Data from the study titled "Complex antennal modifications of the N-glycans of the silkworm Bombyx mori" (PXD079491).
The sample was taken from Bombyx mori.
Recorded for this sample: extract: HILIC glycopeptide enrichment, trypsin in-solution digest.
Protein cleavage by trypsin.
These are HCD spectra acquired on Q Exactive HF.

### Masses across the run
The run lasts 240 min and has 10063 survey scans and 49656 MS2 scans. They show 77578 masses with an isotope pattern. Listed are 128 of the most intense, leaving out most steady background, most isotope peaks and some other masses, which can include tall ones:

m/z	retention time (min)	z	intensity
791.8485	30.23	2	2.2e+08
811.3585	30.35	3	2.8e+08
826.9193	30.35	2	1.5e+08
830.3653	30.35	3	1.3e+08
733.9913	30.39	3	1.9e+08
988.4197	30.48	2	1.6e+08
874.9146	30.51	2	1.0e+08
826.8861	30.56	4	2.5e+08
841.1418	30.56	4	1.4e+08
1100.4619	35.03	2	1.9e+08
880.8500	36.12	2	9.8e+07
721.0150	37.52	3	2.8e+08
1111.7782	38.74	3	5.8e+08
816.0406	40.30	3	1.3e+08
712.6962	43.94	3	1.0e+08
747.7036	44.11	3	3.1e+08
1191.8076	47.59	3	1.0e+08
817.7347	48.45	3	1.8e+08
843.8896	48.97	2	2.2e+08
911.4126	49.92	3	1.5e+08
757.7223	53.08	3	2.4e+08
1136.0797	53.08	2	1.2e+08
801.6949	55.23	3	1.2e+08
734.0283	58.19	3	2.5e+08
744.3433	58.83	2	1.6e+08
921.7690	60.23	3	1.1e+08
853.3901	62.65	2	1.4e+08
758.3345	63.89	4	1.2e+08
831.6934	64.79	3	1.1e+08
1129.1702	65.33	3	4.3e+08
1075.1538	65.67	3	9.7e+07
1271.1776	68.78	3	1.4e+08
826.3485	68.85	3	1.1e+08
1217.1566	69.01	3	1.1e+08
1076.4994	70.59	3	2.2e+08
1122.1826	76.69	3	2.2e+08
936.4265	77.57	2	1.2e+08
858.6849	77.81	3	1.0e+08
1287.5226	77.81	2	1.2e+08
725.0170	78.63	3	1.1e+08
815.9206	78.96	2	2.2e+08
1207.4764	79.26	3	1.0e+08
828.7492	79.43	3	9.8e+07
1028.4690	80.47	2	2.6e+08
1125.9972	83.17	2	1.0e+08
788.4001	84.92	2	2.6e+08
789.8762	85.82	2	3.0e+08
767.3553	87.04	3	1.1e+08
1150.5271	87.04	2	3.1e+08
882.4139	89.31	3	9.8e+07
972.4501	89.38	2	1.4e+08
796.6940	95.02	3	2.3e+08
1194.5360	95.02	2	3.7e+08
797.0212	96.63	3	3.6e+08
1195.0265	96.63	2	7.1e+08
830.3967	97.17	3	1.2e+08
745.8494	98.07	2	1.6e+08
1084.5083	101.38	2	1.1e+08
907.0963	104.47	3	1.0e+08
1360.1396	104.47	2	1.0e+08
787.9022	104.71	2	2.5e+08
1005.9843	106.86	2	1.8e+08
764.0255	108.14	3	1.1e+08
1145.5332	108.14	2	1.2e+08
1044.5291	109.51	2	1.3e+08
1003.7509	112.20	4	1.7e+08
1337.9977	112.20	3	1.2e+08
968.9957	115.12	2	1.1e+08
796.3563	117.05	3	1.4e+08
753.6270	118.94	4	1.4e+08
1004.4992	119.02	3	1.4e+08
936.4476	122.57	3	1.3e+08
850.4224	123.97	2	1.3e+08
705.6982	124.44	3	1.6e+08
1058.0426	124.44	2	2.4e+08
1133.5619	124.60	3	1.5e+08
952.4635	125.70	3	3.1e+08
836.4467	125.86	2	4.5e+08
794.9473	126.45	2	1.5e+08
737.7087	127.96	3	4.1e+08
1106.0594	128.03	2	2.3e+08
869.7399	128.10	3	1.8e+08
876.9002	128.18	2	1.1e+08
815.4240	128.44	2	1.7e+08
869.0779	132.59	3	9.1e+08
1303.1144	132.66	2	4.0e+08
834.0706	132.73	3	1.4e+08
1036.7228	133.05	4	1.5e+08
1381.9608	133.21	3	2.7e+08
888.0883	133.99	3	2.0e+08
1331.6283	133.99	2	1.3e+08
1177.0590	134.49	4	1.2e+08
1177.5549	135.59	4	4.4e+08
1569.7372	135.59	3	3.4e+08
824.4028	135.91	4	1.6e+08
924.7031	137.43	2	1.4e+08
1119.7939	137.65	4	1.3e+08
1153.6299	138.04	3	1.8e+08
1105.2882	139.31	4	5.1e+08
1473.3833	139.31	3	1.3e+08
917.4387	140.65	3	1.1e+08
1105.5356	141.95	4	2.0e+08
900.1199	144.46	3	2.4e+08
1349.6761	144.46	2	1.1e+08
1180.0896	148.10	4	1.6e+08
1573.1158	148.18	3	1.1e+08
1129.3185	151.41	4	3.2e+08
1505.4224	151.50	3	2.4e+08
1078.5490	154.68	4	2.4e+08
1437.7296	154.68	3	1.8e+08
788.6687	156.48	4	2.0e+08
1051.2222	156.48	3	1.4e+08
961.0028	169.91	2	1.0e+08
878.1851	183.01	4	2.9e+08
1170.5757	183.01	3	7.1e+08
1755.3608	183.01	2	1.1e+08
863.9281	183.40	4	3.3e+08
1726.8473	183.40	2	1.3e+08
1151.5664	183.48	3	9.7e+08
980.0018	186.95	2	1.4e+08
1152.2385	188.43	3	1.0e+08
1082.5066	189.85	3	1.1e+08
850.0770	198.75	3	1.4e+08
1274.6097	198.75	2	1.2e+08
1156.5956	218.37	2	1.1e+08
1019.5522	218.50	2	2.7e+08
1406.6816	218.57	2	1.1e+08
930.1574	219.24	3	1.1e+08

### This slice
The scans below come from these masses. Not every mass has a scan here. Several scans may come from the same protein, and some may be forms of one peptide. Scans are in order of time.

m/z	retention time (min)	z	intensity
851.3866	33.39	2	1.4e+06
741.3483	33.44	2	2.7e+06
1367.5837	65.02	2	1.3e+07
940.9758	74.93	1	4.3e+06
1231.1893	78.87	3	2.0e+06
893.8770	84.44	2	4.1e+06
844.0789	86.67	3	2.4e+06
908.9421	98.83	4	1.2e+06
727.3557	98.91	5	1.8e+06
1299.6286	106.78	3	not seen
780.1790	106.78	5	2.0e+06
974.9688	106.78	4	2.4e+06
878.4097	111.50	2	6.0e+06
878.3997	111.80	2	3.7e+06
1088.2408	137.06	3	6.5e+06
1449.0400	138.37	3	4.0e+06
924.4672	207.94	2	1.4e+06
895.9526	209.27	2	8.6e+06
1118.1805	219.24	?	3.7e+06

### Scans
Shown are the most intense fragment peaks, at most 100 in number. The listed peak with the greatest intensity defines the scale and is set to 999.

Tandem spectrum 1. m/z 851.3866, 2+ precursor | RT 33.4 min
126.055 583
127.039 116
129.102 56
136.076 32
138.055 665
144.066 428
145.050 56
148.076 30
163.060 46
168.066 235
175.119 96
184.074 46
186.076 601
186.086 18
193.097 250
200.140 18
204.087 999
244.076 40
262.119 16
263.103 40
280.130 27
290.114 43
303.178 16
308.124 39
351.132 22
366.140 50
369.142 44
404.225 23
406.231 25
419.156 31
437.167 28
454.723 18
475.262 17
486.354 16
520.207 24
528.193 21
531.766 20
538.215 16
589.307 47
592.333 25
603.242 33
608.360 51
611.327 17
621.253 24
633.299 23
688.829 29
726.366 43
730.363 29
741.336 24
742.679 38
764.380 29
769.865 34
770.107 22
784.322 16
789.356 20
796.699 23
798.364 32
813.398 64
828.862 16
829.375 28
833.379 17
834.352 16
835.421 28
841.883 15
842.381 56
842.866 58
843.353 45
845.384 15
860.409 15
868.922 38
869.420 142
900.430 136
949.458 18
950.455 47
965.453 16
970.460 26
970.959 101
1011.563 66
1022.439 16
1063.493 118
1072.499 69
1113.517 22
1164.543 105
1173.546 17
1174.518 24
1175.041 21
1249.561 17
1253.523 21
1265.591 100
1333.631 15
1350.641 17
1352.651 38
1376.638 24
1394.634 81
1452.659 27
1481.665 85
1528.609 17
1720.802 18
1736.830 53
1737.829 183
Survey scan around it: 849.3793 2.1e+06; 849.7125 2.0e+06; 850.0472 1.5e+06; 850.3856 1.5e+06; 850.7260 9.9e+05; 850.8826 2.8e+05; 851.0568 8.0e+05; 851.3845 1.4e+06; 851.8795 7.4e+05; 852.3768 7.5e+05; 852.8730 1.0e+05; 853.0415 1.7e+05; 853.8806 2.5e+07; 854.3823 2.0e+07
Labelled peaks: imm Y (136.076) | y1 (175.119) | a1 (193.097) | a2 (280.130) | b2-H2O (290.114) | y2 (303.178) | b2 (308.124) | y3 (404.225) | b3-H2O (419.156) | b3 (437.167) | y4 (475.262) | b4-H2O (520.207) | b4 (538.215) | y5 (589.307) | b5-H2O (621.253) | y11++ (633.299) | y6 (726.366) | y13++ (741.336) | b6-H2O (784.322) | y7 (813.398) | prec-H2O++ (842.381) | prec-NH3++ (842.866) | y8 (900.430) | y9 (1063.493) | y10 (1164.543) | y11 (1265.591) | y12 (1394.634) | y13 (1481.665)
Best hit: [Carbamidomethyl]-YSETTYSSHNATQR
Match confidence: 0.85
From: Proteoglycan 4 (A0A8R2AKB6)

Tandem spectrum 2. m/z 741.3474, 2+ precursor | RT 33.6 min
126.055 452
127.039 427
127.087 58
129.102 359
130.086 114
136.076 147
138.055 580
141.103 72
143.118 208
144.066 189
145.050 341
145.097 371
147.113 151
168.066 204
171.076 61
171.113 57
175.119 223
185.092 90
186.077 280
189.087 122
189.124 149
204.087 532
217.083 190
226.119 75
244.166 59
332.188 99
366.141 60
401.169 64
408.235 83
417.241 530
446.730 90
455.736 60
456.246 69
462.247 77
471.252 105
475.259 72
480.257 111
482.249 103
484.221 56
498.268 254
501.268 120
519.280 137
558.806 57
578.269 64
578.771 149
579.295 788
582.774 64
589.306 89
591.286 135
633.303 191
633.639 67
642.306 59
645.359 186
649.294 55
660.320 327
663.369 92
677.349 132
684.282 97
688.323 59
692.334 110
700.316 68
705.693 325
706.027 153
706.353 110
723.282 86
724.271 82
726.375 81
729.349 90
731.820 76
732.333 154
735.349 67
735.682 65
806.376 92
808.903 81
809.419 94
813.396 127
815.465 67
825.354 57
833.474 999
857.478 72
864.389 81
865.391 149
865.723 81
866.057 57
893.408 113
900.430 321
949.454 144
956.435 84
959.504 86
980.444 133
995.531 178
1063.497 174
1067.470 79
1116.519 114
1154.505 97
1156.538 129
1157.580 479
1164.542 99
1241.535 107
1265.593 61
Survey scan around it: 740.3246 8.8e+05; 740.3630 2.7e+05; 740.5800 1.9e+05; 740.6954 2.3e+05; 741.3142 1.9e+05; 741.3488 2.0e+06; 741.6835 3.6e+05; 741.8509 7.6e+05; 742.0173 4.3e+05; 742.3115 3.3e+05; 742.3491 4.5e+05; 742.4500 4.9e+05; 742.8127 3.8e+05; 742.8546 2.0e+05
Relative to scan 1, this peptide measures about 220.08 Da lighter. Shared peaks include that scan's y4, y5, y7, y8, y9, y10, y11 and y11++. Moved by the same mass: scan 1's b3 to 217.083 (b2 here).
Labelled peaks: imm Y (136.076) | y1 (175.119) | a2 (189.087) | b2 (217.083) | b4-H2O (401.169) | y4 (475.259) | y10++ (582.774) | y5 (589.306) | y11++ (633.303) | prec-H2O++ (732.333) | y7 (813.396) | y8 (900.430) | y9 (1063.497) | y10 (1164.542) | y11 (1265.593)
Best hit: SETTYSSHNATQR
Match confidence: 0.90
From: Proteoglycan 4 (A0A8R2AKB6)

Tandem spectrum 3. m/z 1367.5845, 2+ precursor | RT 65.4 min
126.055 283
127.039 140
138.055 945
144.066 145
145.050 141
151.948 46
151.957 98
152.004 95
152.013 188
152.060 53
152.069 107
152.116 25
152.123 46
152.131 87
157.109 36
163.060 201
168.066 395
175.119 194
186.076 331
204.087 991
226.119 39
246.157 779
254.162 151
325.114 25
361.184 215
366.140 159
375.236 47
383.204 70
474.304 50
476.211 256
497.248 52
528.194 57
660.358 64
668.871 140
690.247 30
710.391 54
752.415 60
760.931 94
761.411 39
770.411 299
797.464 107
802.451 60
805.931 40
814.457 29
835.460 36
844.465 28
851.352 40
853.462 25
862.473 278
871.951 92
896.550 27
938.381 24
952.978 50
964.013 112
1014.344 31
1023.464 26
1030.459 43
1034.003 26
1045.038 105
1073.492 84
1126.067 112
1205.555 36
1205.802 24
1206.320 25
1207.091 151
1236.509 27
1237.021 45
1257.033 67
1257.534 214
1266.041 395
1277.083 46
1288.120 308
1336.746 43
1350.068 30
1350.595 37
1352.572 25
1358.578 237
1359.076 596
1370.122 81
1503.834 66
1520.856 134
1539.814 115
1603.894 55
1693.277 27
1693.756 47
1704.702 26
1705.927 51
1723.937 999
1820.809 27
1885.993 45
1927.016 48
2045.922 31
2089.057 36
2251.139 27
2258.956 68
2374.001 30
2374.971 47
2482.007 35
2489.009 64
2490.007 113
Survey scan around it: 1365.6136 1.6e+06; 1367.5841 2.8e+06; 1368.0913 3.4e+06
Labelled peaks: no ion series assigned
Best hit: no reliable match

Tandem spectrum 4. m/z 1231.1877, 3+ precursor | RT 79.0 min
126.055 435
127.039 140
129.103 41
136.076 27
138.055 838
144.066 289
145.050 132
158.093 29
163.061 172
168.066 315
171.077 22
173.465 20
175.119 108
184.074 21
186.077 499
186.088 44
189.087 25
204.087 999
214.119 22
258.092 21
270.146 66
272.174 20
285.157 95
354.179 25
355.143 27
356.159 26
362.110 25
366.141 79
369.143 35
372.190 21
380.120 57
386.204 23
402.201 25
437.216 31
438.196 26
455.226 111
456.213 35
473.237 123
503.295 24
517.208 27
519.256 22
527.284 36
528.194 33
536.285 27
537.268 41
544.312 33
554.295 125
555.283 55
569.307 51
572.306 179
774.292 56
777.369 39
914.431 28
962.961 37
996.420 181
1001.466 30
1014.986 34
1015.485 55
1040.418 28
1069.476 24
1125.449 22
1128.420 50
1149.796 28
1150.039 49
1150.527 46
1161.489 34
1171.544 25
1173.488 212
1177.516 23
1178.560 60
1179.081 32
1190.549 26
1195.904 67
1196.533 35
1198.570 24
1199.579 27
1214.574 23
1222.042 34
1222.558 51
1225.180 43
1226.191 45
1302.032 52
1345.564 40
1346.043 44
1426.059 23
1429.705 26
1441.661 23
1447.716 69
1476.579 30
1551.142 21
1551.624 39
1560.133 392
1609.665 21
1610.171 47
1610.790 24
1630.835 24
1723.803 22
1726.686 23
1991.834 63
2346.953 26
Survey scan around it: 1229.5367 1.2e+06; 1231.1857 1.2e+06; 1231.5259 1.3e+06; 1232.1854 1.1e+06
Labelled peaks: imm Y (136.076) | y1-NH3 (158.093) | b2-H2O (171.077) | y1 (175.119) | internal AGG (186.088) | b2 (189.087) | b3-H2O (270.146) | internal VNA (285.157) | internal PC[Carbamidomethyl]P (355.143) | internal SVNA (372.190) | b4 (402.201) | b5-H2O (455.226) | b5-NH3 (456.213) | b5 (473.237) | y4 (503.295) | internal PATC[Carbamidomethyl]S (517.208) | a6 (544.312) | b6-H2O (554.295) | b6-NH3 (555.283) | b6 (572.306) | y6 (777.369) | y7 (914.431) | y17++ (996.420) | b10 (1001.466) | y9 (1161.489) | y20++ (1173.488) | prec-NH3+++ (1225.180) | y22++ (1302.032) | y27-NH3++ (1551.624) | y27++ (1560.133) | y28++ (1609.665) | y28++ isotope (1610.171) | y14 (1726.686) | y17 (1991.834)
Best hit: TSVNAVPATC[Carbamidomethyl]SPC[Carbamidomethyl]PPC[Carbamidomethyl]PPAGGC[Carbamidomethyl]QYC[Carbamidomethyl]SHC[Carbamidomethyl]NSQIR via the M+1 peak
Match confidence: 0.90
From: Proteoglycan 4 (A0A8R2AKB6)

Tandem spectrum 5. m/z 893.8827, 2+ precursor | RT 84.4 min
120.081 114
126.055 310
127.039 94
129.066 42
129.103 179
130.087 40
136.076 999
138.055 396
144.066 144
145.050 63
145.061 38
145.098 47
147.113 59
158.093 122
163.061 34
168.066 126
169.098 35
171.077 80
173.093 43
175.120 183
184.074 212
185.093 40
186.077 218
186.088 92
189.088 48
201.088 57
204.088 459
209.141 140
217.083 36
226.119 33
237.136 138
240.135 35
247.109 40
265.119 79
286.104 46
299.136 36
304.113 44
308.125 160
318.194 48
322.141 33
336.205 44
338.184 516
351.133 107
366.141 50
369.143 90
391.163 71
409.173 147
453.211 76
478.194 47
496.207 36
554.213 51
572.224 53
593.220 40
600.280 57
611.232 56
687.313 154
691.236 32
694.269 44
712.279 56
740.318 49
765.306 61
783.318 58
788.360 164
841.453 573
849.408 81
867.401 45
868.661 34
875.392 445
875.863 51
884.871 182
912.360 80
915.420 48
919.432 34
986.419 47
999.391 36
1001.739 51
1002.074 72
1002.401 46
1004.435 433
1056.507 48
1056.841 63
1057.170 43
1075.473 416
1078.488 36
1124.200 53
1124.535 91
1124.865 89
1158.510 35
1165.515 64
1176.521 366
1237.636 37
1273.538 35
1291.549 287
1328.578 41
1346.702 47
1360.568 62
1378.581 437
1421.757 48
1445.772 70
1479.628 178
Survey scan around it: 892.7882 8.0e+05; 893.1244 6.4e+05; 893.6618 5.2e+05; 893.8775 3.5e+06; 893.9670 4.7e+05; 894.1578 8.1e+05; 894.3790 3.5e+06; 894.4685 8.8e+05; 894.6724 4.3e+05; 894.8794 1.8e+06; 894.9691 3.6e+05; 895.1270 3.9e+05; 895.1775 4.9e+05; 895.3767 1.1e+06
Labelled peaks: imm F (120.081) | imm Y (136.076) | b2 (145.061) | internal TA-CO (145.098) | y1-NH3 (158.093) | internal TS-H2O (171.077) | internal TA (173.093) | y1 (175.120) | internal TS (189.088) | internal AE (201.088) | internal DT (217.083) | internal YT-H2O (247.109) | internal YT (265.119) | internal TSD-H2O (286.104) | internal TSD (304.113) | b3 (308.125) | internal GYT (322.141) | y2 (338.184) | b4-H2O (391.163) | b4 (409.173) | y3 (453.211) | b5-H2O (478.194) | b5 (496.207) | b6-H2O (593.220) | y4 (600.280) | b6 (611.232) | y5 (687.313) | b7-H2O (694.269) | b7 (712.279) | y13++ (740.318) | b8-H2O (765.306) | b8 (783.318) | y6 (788.360) | y7 (875.392) | prec-H2O++ (884.871) | b9 (912.360) | y8-H2O (986.419) | b10 (999.391) | y8 (1004.435) | y9 (1075.473) | y10-H2O (1158.510) | y10 (1176.521) | y11-H2O (1273.538) | y11 (1291.549) | y12-H2O (1360.568) | y12 (1378.581) | y13 (1479.628)
Best hit: SGYTSDTAESTSFDYR
Match confidence: 0.99
From: Proteoglycan 4 (A0A8R2AKB6)

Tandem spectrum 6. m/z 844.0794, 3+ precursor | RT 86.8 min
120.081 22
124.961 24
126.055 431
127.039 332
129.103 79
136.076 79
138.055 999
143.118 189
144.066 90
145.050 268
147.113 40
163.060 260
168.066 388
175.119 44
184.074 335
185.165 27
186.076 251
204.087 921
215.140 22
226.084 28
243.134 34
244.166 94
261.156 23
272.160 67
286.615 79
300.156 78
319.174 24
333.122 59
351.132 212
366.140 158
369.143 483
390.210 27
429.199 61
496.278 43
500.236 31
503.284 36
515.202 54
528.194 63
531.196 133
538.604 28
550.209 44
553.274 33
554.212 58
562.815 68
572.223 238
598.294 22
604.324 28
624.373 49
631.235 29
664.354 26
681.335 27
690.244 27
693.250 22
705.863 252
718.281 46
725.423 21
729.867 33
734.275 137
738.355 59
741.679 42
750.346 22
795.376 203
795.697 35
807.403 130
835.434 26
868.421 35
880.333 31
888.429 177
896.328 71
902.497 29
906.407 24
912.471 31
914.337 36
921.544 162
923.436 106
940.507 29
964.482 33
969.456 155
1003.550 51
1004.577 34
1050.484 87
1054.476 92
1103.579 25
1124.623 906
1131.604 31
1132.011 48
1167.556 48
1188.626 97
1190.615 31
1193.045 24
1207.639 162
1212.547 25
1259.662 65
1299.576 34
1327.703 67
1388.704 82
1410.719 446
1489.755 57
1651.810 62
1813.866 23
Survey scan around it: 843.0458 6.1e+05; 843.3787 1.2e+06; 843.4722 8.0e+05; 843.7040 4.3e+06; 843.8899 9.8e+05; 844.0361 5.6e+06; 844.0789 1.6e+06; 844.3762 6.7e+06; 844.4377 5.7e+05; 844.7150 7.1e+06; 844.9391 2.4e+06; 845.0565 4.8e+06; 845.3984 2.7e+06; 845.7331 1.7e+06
Labelled peaks: imm Y (136.076) | y1 (175.119) | y3 (319.174) | y4 (390.210) | y5 (553.274) | b6 (624.373) | y7 (681.335) | b7 (725.423) | b15-H2O++ (729.867) | y8 (738.355) | y9 (795.376) | b17++ (868.421) | y10-NH3 (906.407) | y10 (923.436) | b10 (940.507) | y11 (1054.476) | b11 (1103.579) | y25-NH3++ (1193.045) | y13 (1212.547) | y14 (1299.576)
Best hit: KDAPLVTSAGYQSSAMQGGGAYASGR
Match confidence: 0.90
From: Proteoglycan 4 (A0A8R2AKB6)

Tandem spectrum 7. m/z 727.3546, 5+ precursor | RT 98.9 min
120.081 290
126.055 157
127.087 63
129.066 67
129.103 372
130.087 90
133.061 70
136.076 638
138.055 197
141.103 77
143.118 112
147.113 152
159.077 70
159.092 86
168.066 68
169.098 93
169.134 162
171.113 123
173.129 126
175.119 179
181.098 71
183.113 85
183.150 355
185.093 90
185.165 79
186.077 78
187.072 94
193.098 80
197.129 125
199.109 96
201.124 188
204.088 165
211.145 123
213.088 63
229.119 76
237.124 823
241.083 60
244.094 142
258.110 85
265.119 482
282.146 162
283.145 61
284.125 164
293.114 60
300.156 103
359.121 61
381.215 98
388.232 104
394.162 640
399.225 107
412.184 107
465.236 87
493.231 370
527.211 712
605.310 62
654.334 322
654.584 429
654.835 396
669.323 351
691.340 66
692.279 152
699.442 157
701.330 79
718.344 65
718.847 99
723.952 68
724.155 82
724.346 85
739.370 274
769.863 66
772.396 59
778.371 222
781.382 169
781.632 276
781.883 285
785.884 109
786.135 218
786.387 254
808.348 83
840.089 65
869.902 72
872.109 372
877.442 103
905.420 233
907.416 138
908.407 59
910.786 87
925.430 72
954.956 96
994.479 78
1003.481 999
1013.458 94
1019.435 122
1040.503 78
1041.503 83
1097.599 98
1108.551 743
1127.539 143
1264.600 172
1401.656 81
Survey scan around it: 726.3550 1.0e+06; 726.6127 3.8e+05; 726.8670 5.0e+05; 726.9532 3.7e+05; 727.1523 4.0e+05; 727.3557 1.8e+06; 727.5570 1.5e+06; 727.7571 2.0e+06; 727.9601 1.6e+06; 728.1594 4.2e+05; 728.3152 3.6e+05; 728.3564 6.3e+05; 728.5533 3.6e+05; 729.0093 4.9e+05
Labelled peaks: imm Y (136.076) | internal PA-CO (141.103) | internal VA-CO (143.118) | internal AD-CO (159.077) | internal PA (169.098) | internal VP-CO (169.134) | internal VA (171.113) | internal TV-CO (173.129) | y1 (175.119) | internal PT-H2O (181.098) | internal TV-H2O (183.113) | internal PI-CO (183.150) | internal DP-CO (185.093) | internal AD (187.072) | internal VP (197.129) | internal PT (199.109) | internal TV (201.124) | internal PI (211.145) | internal DP (213.088) | internal EV (229.119) | a2 (237.124) | internal DQ (244.094) | b2 (265.119) | internal PTT-H2O (282.146) | internal PAD (284.125) | internal YE (293.114) | internal PTT (300.156) | internal DQD (359.121) | y3 (388.232) | b3 (394.162) | internal PTTV (399.225) | internal HHH (412.184) | a4 (465.236) | b4 (493.231) | internal PADQD (527.211) | internal PVAAEH (605.310) | y18+++ (669.323) | y6 (691.340) | y12++ (701.330) | prec-NH3^5 (723.952) | prec-NH3^5 isotope (724.155) | y20+++ (739.370) | y13++ (769.863) | y21+++ (772.396) | y7 (778.371) | y15++ (869.902) | y24+++ (872.109) | y8 (877.442) | y16++ (905.420) | y17++ (954.956) | y18-H2O++ (994.479) | y18++ (1003.481) | b9 (1019.435) | y9 (1040.503) | y9 isotope (1041.503) | y20++ (1108.551) | y10 (1127.539) | y11 (1264.600) | y12 (1401.656)
Best hit: TYEVPADQDPTTVPIPVAAEHHHSYVSSTDNVR
Match confidence: 0.99
From: Proteoglycan 4 (A0A8R2AKB6)

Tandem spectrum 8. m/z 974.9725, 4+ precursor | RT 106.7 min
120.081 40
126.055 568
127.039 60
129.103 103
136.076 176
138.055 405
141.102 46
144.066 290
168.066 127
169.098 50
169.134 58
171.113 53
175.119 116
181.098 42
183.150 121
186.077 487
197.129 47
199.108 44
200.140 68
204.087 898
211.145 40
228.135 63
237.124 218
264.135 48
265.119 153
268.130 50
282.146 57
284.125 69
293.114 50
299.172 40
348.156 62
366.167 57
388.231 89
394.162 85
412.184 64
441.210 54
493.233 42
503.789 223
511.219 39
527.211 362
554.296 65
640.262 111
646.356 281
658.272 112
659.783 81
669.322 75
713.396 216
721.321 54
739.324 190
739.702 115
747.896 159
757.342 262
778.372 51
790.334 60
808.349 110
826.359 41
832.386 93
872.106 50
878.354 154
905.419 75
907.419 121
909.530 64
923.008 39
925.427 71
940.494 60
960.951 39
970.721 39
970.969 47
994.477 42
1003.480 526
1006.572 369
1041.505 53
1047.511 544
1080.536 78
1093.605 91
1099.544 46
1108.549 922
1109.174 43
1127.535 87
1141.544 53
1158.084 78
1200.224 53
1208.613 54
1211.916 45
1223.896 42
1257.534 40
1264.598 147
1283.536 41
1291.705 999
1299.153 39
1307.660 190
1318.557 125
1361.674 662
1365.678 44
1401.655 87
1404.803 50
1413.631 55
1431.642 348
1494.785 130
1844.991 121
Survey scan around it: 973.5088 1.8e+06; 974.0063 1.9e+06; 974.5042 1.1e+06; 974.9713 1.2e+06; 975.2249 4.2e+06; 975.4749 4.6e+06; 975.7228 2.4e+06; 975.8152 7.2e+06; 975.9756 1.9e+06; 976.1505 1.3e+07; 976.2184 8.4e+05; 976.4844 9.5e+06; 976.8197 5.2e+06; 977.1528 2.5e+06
Compared with scan 7, the neutral mass is about 264.12 Da heavier. Shared peaks include scan 7's y10, y11, y12, y16++, y18++, y18+++, y20++ and y24+++. Moved by the same mass: scan 7's b3 to 658.272 (b5 here), b4 to 757.342 (b6 here), b9 to 1283.536 (b11 here).
Labelled peaks: imm Y (136.076) | y1 (175.119) | a2 (237.124) | b2 (265.119) | internal PAD (284.125) | b3-H2O (348.156) | b3 (366.167) | y3 (388.231) | internal TYE (394.162) | internal HHH (412.184) | internal TYEV (493.233) | b4-H2O (511.219) | internal PADQD (527.211) | b5-H2O (640.262) | b5 (658.272) | y18+++ (669.322) | b6 (757.342) | y7 (778.372) | y24+++ (872.106) | y16++ (905.419) | b8-H2O (907.419) | b8 (925.427) | y18-H2O++ (994.477) | y18++ (1003.480) | y29+++ (1047.511) | y30+++ (1080.536) | y20-H2O++ (1099.544) | y20++ (1108.549) | y10 (1127.535) | y21++ (1158.084) | y22++ (1208.613) | y11 (1264.598) | b11 (1283.536) | y24-NH3++ (1299.153) | y24++ (1307.660) | y12 (1401.655)
Best hit: TYTYEVPADQDPTTVPIPVAAEHHHSYVSSTDNVR
Match confidence: 0.99
From: Proteoglycan 4 (A0A8R2AKB6)

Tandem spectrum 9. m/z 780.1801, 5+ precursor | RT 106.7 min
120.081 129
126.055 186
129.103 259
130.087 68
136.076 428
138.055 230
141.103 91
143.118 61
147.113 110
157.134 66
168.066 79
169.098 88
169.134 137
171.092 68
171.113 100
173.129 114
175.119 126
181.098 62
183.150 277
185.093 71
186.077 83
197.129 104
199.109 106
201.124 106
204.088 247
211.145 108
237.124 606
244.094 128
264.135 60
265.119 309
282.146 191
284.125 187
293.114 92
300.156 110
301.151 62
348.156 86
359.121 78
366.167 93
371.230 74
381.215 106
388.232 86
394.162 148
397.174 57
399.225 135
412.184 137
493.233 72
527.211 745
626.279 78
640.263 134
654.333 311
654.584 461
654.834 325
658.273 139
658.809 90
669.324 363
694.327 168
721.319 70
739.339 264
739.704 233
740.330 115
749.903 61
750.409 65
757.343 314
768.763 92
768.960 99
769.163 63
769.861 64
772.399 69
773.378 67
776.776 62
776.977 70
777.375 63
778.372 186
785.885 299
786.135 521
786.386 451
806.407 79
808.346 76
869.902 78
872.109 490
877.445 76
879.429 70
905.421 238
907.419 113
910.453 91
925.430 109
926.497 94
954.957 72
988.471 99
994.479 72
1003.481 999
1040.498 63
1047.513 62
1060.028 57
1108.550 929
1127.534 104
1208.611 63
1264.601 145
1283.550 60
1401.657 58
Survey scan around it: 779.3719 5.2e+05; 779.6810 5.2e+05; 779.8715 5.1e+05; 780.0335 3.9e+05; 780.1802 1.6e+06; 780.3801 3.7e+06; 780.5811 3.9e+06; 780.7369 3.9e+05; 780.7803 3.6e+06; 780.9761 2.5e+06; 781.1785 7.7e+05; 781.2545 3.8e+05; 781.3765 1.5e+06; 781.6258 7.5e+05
The same neutral mass as scan 8, in a different charge state and at about the same time. Shared peaks include scan 8's y12, y16++, y18++, y18+++, y20++, y22++, y24+++ and y29+++.
Labelled peaks: imm Y (136.076) | internal PA-CO (141.103) | internal VA-CO (143.118) | internal PA (169.098) | internal VP-CO (169.134) | internal VA (171.113) | internal TV-CO (173.129) | y1 (175.119) | internal PT-H2O (181.098) | internal PI-CO (183.150) | internal VP (197.129) | internal PT (199.109) | internal TV (201.124) | internal PI (211.145) | a2 (237.124) | internal DQ (244.094) | b2 (265.119) | internal PTT-H2O (282.146) | internal PAD (284.125) | internal YE (293.114) | internal PTT (300.156) | b3-H2O (348.156) | internal DQD (359.121) | b3 (366.167) | y3 (388.232) | internal TYE (394.162) | internal PTTV (399.225) | internal HHH (412.184) | internal TYEV (493.233) | internal PADQD (527.211) | b5-H2O (640.263) | b5 (658.273) | y18+++ (669.324) | b6-H2O (739.339) | b6 (757.343) | y13++ (769.861) | y21+++ (772.399) | prec-NH3^5 (776.776) | prec-NH3^5 isotope (776.977) | y7 (778.372) | y15++ (869.902) | y24+++ (872.109) | y8 (877.445) | y16++ (905.421) | b8-H2O (907.419) | y25+++ (910.453) | b8 (925.430) | y17++ (954.957) | y18-H2O++ (994.479) | y18++ (1003.481) | y9 (1040.498) | y29+++ (1047.513) | y19++ (1060.028) | y20++ (1108.550) | y10 (1127.534) | y22++ (1208.611) | y11 (1264.601) | b11 (1283.550) | y12 (1401.657)
Best hit: TYTYEVPADQDPTTVPIPVAAEHHHSYVSSTDNVR
Match confidence: 0.99
From: Proteoglycan 4 (A0A8R2AKB6)

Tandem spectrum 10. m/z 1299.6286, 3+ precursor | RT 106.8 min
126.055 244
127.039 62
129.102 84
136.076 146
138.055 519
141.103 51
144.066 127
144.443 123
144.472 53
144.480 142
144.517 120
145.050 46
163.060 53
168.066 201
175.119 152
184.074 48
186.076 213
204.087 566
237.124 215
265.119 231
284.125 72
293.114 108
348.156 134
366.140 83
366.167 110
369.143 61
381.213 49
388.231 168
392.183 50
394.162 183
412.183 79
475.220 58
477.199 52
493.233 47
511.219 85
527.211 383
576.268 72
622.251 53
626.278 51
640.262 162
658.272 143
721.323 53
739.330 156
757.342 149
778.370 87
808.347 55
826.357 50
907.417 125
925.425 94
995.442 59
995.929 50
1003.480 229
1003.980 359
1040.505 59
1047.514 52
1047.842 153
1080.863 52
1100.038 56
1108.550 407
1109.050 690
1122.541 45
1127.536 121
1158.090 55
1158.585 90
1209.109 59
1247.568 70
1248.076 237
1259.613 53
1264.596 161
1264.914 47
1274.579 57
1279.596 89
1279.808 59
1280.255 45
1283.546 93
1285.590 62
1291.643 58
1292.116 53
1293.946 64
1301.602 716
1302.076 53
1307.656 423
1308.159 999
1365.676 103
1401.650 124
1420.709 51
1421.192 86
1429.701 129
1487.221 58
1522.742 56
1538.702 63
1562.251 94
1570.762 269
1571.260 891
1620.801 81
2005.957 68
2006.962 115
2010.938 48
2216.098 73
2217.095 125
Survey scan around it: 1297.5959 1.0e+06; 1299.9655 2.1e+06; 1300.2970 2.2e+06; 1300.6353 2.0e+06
The same neutral mass as scan 9, at another charge and at about the same time. Recurring here: scan 9's y3, y7, y9, y10, y11, y12, y18++ and y20++.
Labelled peaks: imm Y (136.076) | y1 (175.119) | a2 (237.124) | b2 (265.119) | internal PAD (284.125) | b3-H2O (348.156) | b3 (366.167) | y3 (388.231) | internal YEV (392.183) | internal TYE (394.162) | internal HHH (412.183) | internal TYEV (493.233) | b4-H2O (511.219) | internal PADQD (527.211) | b5-H2O (640.262) | b5 (658.272) | b6-H2O (739.330) | b6 (757.342) | y7 (778.370) | b8-H2O (907.417) | b8 (925.425) | y18++ (1003.480) | y18++ isotope (1003.980) | y9 (1040.505) | y20-NH3++ (1100.038) | y20++ (1108.550) | y20++ isotope (1109.050) | y10 (1127.536) | y21++ (1158.090) | y21++ isotope (1158.585) | y11-NH3 (1247.568) | y11 (1264.596) | b11 (1283.546) | prec-NH3+++ (1293.946) | y24++ (1307.656) | y24++ isotope (1308.159) | y12 (1401.650) | y13 (1538.702) | y29-NH3++ (1562.251) | y29++ (1570.762) | y29++ isotope (1571.260) | y18 (2005.957) | y18 isotope (2006.962) | y20 (2216.098) | y20 isotope (2217.095)
Best hit: TYTYEVPADQDPTTVPIPVAAEHHHSYVSSTDNVR
Match confidence: 0.99
From: Proteoglycan 4 (A0A8R2AKB6)

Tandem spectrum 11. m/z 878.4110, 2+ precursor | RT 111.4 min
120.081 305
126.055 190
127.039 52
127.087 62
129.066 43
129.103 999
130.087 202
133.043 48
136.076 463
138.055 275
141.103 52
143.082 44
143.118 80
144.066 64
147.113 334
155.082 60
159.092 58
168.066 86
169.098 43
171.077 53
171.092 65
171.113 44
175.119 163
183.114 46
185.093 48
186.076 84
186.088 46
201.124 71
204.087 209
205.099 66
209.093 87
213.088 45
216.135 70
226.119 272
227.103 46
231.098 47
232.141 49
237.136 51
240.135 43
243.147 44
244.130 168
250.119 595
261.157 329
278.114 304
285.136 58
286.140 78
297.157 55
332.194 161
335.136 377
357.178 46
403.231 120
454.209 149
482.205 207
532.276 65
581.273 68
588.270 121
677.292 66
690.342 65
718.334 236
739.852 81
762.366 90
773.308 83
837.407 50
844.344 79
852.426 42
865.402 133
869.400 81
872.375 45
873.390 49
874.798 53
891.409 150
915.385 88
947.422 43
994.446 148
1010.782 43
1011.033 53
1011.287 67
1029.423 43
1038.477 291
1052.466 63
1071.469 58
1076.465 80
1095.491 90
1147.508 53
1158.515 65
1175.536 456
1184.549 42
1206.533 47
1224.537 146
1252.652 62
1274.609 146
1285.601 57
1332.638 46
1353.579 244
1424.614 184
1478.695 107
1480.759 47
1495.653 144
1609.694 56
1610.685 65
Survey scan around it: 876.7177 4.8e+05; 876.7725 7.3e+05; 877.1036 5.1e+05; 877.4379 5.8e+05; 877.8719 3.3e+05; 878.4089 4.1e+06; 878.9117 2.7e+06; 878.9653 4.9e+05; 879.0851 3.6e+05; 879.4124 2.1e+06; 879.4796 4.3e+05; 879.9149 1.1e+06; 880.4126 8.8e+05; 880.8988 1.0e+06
Labelled peaks: imm F (120.081) | y1-H2O (129.103) | y1-NH3 (130.087) | imm Y (136.076) | internal AA (143.082) | y1 (147.113) | internal AN (186.088) | internal GF (205.099) | internal ET-H2O (213.088) | internal ET (231.098) | internal VH (237.136) | y2-H2O (243.147) | y2-NH3 (244.130) | a2 (250.119) | y2 (261.157) | b2 (278.114) | internal HF (285.136) | y3 (332.194) | b3 (335.136) | y4 (403.231) | a4 (454.209) | b4 (482.205) | y5 (532.276) | b5 (581.273) | y10++ (588.270) | b11++ (677.292) | a6 (690.342) | b6 (718.334) | y13++ (739.852) | y7 (762.366) | a7 (837.407) | b7 (865.402) | prec-H2O++ (869.400) | y8-H2O (873.390) | y8 (891.409) | b8 (994.446) | y9 (1038.477) | b9 (1095.491) | y10-NH3 (1158.515) | y10 (1175.536) | b10-H2O (1206.533) | b10 (1224.537) | y11 (1274.609) | b11 (1353.579) | b12 (1424.614) | y13 (1478.695) | b13 (1495.653) | b14 (1609.694) | b14 isotope (1610.685)
Best hit: [Carbamidomethyl]-GYGFVHFETEEAANK
Match confidence: 0.65
From: Polyadenylate-binding protein (A0A8R2MB21), if the peptide is right

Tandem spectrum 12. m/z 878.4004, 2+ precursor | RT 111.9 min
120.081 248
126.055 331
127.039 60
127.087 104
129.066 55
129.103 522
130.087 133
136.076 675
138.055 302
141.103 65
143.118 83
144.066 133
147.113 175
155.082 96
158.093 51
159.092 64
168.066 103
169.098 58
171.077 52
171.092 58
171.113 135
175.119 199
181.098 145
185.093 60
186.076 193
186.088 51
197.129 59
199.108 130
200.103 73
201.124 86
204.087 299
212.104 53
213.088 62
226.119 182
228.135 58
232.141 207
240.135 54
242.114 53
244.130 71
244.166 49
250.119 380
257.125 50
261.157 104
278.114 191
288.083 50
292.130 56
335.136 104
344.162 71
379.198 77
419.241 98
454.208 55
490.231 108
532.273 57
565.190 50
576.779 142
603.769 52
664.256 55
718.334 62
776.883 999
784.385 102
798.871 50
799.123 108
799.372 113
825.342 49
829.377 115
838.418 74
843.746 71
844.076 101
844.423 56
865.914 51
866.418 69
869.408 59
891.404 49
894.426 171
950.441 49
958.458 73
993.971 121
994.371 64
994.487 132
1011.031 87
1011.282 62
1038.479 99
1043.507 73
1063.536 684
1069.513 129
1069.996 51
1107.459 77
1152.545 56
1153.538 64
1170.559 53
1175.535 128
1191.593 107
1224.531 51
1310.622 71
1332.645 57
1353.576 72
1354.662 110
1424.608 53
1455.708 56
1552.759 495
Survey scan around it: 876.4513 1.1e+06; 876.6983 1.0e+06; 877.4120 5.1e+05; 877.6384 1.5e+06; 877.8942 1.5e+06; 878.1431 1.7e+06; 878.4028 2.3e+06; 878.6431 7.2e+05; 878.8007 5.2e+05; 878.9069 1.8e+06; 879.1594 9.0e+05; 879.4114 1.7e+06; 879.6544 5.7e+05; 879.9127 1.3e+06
Labelled peaks: imm F (120.081) | y1-H2O (129.103) | y1-NH3 (130.087) | imm Y (136.076) | y1 (147.113) | y2-NH3 (244.130) | a2 (250.119) | internal AAN (257.125) | y2 (261.157) | b2 (278.114) | b3 (335.136) | y5 (532.273) | b10-H2O++ (603.769) | b6 (718.334) | prec-H2O++ (869.408) | y8 (891.404) | y9 (1038.479) | y10 (1175.535) | b10 (1224.531) | b11 (1353.576) | b12 (1424.608)
Best hit: [Carbamidomethyl]-GYGFVHFETEEAANK
Match confidence: 0.65
From: Polyadenylate-binding protein (A0A8R2MB21), if the peptide is right

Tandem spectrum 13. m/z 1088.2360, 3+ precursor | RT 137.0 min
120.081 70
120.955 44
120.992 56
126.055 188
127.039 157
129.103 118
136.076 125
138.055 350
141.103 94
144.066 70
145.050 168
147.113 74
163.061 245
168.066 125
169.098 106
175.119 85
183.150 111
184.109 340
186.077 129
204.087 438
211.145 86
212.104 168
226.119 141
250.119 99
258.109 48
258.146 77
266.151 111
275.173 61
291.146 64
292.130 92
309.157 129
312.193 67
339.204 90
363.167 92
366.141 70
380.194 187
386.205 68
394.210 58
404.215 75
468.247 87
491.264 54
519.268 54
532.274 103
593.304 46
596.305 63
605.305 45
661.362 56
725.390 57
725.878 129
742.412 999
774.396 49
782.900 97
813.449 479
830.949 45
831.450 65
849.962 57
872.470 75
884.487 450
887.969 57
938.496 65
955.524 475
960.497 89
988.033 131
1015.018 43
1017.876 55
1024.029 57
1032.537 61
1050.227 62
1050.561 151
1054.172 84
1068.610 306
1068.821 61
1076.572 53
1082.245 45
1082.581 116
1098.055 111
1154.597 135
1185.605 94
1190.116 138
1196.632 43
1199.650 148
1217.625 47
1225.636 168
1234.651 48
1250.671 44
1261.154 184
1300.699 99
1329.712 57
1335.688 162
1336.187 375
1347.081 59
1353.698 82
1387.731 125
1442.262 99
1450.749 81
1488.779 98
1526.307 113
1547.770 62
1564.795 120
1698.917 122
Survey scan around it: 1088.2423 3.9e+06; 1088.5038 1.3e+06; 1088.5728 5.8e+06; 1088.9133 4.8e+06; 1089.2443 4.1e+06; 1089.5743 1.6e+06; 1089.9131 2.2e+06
Labelled peaks: y1-H2O (129.103) | internal PA-CO (141.103) | y1 (147.113) | internal PA (169.098) | internal PL-CO (183.150) | a2 (184.109) | internal PL (211.145) | b2 (212.104) | internal PQ (226.119) | internal QE (258.109) | y2-NH3 (258.146) | internal PPA (266.151) | y2 (275.173) | b3-H2O (291.146) | b3-NH3 (292.130) | b3 (309.157) | internal PLT (312.193) | internal PLQ (339.204) | b4-NH3 (363.167) | b4 (380.194) | y3-H2O (386.205) | internal PAPQ (394.210) | y3 (404.215) | internal QEPL (468.247) | internal PPAPQ (491.264) | y4 (532.274) | internal PLQEQ (596.305) | b6 (605.305) | y6-NH3 (725.390) | y6 (742.412) | b15++ (782.900) | y7 (813.449) | y16++ (849.962) | b9 (872.470) | y8 (884.487) | b17++ (887.969) | b18++ (938.496) | y9 (955.524) | y29+++ (1017.876) | b20-NH3++ (1024.029) | b20++ (1032.537) | y30+++ (1050.227) | y30+++ isotope (1050.561) | y10 (1068.610) | prec-H2O+++ (1082.245) | prec-H2O+++ isotope (1082.581) | b21++ (1098.055) | b22++ (1154.597) | b23++ (1190.116) | y11 (1199.650) | b24++ (1225.636) | b12 (1250.671) | b25++ (1261.154) | y12 (1300.699) | y25++ (1329.712) | y13 (1387.731) | y27++ (1442.262) | y14 (1488.779) | y29++ (1526.307) | b15-NH3 (1547.770) | b15 (1564.795) | y16 (1698.917)
Best hit: NPPAPQPAVHIQGQEPLTSTMLAAAPLQEQK
Match confidence: 0.99
From: Polyadenylate-binding protein (A0A8R2MB21)

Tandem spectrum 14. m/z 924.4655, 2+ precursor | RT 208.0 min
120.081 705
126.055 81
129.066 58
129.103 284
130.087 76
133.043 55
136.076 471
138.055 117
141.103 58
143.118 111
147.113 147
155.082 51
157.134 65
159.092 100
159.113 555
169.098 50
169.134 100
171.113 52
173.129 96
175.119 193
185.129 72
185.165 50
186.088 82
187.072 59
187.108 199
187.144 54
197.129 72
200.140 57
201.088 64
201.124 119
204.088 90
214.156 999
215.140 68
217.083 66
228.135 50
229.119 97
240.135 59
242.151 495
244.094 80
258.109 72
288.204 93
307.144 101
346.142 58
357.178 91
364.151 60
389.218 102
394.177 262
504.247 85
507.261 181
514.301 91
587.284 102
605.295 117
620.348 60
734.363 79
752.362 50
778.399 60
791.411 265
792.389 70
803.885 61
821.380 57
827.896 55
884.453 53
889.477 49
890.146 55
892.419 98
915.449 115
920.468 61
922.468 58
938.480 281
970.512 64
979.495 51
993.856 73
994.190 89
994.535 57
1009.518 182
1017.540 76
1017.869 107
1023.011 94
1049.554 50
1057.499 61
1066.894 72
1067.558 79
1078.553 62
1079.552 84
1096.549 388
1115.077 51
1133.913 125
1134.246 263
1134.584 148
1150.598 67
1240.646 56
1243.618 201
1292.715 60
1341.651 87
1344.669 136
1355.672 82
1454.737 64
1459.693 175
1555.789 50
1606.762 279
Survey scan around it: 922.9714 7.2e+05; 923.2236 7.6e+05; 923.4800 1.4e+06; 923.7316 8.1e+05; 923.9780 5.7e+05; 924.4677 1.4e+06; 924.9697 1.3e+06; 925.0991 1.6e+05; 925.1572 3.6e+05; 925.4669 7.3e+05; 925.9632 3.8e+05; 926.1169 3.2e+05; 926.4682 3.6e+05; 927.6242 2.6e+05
Labelled peaks: imm F (120.081) | b1 (129.066) | y1-H2O (129.103) | y1-NH3 (130.087) | imm C(cam) (133.043) | y1 (147.113) | internal LS-CO (173.129) | internal NI-CO (200.140) | internal LS (201.124) | a2 (214.156) | internal DT (217.083) | internal NI (228.135) | b2 (242.151) | y2 (307.144) | internal FDT-H2O (346.142) | internal FDT (364.151) | b3 (389.218) | y3 (394.177) | b4 (504.247) | y4 (507.261) | b5-H2O (587.284) | b5 (605.295) | y5 (620.348) | b6 (752.362) | y7 (791.411) | y14++ (803.885) | b7-H2O (821.380) | b8-H2O (892.419) | prec-H2O++ (915.449) | y8-H2O (920.468) | y8 (938.480) | y9 (1009.518) | b9 (1057.499) | y10 (1096.549) | y11 (1243.618) | b12 (1341.651) | y12 (1344.669) | b13 (1454.737) | y13 (1459.693) | y14 (1606.762)
Best hit: [Carbamidomethyl]-ALFDTFSAFGNILSC[Carbamidomethyl]K
Match confidence: 0.60
From: Polyadenylate-binding protein (A0A8R2MB21), if the peptide is right

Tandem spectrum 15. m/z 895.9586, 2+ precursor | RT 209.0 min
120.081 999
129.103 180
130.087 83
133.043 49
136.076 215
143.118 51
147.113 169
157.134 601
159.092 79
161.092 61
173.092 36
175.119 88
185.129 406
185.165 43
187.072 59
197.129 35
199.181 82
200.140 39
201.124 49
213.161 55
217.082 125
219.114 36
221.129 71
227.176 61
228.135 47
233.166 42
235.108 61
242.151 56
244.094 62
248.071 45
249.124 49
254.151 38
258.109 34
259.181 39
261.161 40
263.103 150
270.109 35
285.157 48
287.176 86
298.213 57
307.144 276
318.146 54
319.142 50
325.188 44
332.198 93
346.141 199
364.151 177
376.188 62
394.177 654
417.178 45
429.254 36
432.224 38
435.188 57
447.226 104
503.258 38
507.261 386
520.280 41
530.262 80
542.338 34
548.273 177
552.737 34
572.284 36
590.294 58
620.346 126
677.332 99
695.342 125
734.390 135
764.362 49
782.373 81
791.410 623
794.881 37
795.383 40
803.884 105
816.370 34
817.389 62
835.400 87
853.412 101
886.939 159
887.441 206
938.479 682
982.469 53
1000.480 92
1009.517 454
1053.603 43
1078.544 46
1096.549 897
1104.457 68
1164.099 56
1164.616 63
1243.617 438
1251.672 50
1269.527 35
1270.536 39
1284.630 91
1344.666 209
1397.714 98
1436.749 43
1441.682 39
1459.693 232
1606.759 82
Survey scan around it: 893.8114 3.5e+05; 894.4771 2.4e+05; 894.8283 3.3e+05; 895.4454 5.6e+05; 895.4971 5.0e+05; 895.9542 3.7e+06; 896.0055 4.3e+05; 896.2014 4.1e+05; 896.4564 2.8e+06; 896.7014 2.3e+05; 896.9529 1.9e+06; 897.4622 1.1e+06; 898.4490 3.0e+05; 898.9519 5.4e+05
Labelled peaks: imm F (120.081) | y1-H2O (129.103) | y1-NH3 (130.087) | imm C(cam) (133.043) | y1 (147.113) | a2 (157.134) | b2 (185.129) | internal IL-CO (199.181) | internal NI-CO (200.140) | internal LS (201.124) | internal DT (217.082) | internal AF (219.114) | internal TF-CO (221.129) | internal IL (227.176) | internal NI (228.135) | internal LF-CO (233.166) | internal FS (235.108) | internal SC[Carbamidomethyl] (248.071) | internal TF (249.124) | internal LF (261.161) | internal FD (263.103) | internal GNI (285.157) | y2 (307.144) | internal FGN (319.142) | b3 (332.198) | internal FDT-H2O (346.141) | internal FDT (364.151) | internal LFD (376.188) | y3 (394.177) | internal FGNI (432.224) | b4 (447.226) | y4 (507.261) | a5 (520.280) | b5-H2O (530.262) | b5 (548.273) | y5 (620.346) | b6-H2O (677.332) | b6 (695.342) | y6 (734.390) | b7-H2O (764.362) | b7 (782.373) | y7 (791.410) | y14-H2O++ (794.881) | y14-H2O++ isotope (795.383) | y14++ (803.884) | b8-H2O (835.400) | b8 (853.412) | prec-H2O++ (886.939) | prec-NH3++ (887.441) | y8 (938.479) | b9-H2O (982.469) | b9 (1000.480) | y9 (1009.517) | y10-H2O (1078.544) | y10 (1096.549) | y11 (1243.617) | b12 (1284.630) | y12 (1344.666) | b13 (1397.714) | y13-H2O (1441.682) | y13 (1459.693) | y14 (1606.759)
Best hit: ALFDTFSAFGNILSC[Carbamidomethyl]K
Match confidence: 0.99
From: Polyadenylate-binding protein (A0A8R2MB21)

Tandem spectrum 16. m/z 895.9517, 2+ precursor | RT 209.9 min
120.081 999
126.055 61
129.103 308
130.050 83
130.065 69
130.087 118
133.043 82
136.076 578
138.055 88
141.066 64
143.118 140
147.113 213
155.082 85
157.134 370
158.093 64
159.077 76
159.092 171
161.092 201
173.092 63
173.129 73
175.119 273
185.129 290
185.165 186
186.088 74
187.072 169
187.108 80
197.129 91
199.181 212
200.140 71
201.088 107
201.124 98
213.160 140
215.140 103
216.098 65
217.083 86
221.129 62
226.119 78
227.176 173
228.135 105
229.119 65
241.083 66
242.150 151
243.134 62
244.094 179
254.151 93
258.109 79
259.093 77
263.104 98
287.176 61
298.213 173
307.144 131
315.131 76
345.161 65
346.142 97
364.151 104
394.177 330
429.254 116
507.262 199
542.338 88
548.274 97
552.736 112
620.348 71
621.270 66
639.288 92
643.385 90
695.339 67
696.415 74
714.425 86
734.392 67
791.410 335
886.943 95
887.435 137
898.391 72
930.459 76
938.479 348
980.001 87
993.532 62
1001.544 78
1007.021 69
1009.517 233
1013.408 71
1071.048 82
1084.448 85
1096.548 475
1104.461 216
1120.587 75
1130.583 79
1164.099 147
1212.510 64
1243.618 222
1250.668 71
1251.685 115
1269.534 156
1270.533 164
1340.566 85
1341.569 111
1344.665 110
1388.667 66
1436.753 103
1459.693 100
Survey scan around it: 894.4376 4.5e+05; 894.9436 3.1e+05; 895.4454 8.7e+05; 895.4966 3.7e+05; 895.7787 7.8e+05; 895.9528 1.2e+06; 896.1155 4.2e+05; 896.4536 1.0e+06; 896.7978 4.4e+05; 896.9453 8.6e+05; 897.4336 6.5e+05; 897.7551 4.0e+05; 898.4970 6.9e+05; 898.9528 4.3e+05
Same precursor as scan 15. Shared peaks include scan 15's y6, y7, y8, y9, y10, y11, y12 and y13.
Labelled peaks: imm F (120.081) | y1-H2O (129.103) | y1-NH3 (130.087) | imm C(cam) (133.043) | y1 (147.113) | a2 (157.134) | b2 (185.129) | y2 (307.144) | internal FDT-H2O (346.142) | internal FDT (364.151) | y3 (394.177) | y4 (507.262) | b5 (548.274) | y5 (620.348) | b6 (695.339) | y6 (734.392) | y7 (791.410) | prec-H2O++ (886.943) | prec-NH3++ (887.435) | y8 (938.479) | y9 (1009.517) | y10 (1096.548) | y11 (1243.618) | y12 (1344.665) | y13 (1459.693)
Best hit: ALFDTFSAFGNILSC[Carbamidomethyl]K
Match confidence: 0.99
From: Polyadenylate-binding protein (A0A8R2MB21)

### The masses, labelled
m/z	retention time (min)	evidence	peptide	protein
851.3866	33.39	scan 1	[Carbamidomethyl]-YSETTYSSHNATQR	Proteoglycan 4 (A0A8R2AKB6)
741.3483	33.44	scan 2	SETTYSSHNATQR	Proteoglycan 4 (A0A8R2AKB6)
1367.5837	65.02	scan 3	unknown	-
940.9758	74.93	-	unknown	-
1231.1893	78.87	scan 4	TSVNAVPATC[Carbamidomethyl]SPC[Carbamidomethyl]PPC[Carbamidomethyl]PPAGGC[Carbamidomethyl]QYC[Carbamidomethyl]SHC[Carbamidomethyl]NSQIR via the M+1 peak	Proteoglycan 4 (A0A8R2AKB6)
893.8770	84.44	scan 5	SGYTSDTAESTSFDYR	Proteoglycan 4 (A0A8R2AKB6)
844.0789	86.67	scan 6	KDAPLVTSAGYQSSAMQGGGAYASGR	Proteoglycan 4 (A0A8R2AKB6)
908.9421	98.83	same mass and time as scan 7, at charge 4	TYEVPADQDPTTVPIPVAAEHHHSYVSSTDNVR	Proteoglycan 4 (A0A8R2AKB6)
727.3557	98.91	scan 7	TYEVPADQDPTTVPIPVAAEHHHSYVSSTDNVR	Proteoglycan 4 (A0A8R2AKB6)
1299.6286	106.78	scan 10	TYTYEVPADQDPTTVPIPVAAEHHHSYVSSTDNVR	Proteoglycan 4 (A0A8R2AKB6)
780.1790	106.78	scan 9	TYTYEVPADQDPTTVPIPVAAEHHHSYVSSTDNVR	Proteoglycan 4 (A0A8R2AKB6)
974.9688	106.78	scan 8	TYTYEVPADQDPTTVPIPVAAEHHHSYVSSTDNVR	Proteoglycan 4 (A0A8R2AKB6)
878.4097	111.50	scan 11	[Carbamidomethyl]-GYGFVHFETEEAANK (uncertain)	Polyadenylate-binding protein (A0A8R2MB21), if the peptide is right
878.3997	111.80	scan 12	[Carbamidomethyl]-GYGFVHFETEEAANK (uncertain)	Polyadenylate-binding protein (A0A8R2MB21), if the peptide is right
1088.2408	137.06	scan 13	NPPAPQPAVHIQGQEPLTSTMLAAAPLQEQK	Polyadenylate-binding protein (A0A8R2MB21)
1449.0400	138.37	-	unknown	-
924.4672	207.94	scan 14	[Carbamidomethyl]-ALFDTFSAFGNILSC[Carbamidomethyl]K (uncertain)	Polyadenylate-binding protein (A0A8R2MB21), if the peptide is right
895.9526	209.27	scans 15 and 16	ALFDTFSAFGNILSC[Carbamidomethyl]K	Polyadenylate-binding protein (A0A8R2MB21)
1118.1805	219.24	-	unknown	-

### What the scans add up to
- Scans 1, 2, 4, 5, 6, 7, 8, 9 and 10: 7 peptides of Proteoglycan 4 (A0A8R2AKB6). These scans cover residues 160-175, 279-346, 395-408 and 511-536 of its 573 residues.
- Scans 13, 15 and 16: 2 peptides of Polyadenylate-binding protein (A0A8R2MB21). These scans cover residues 114-129 and 514-544 of its 612 residues. Scans 11, 12 and 14 may belong here too.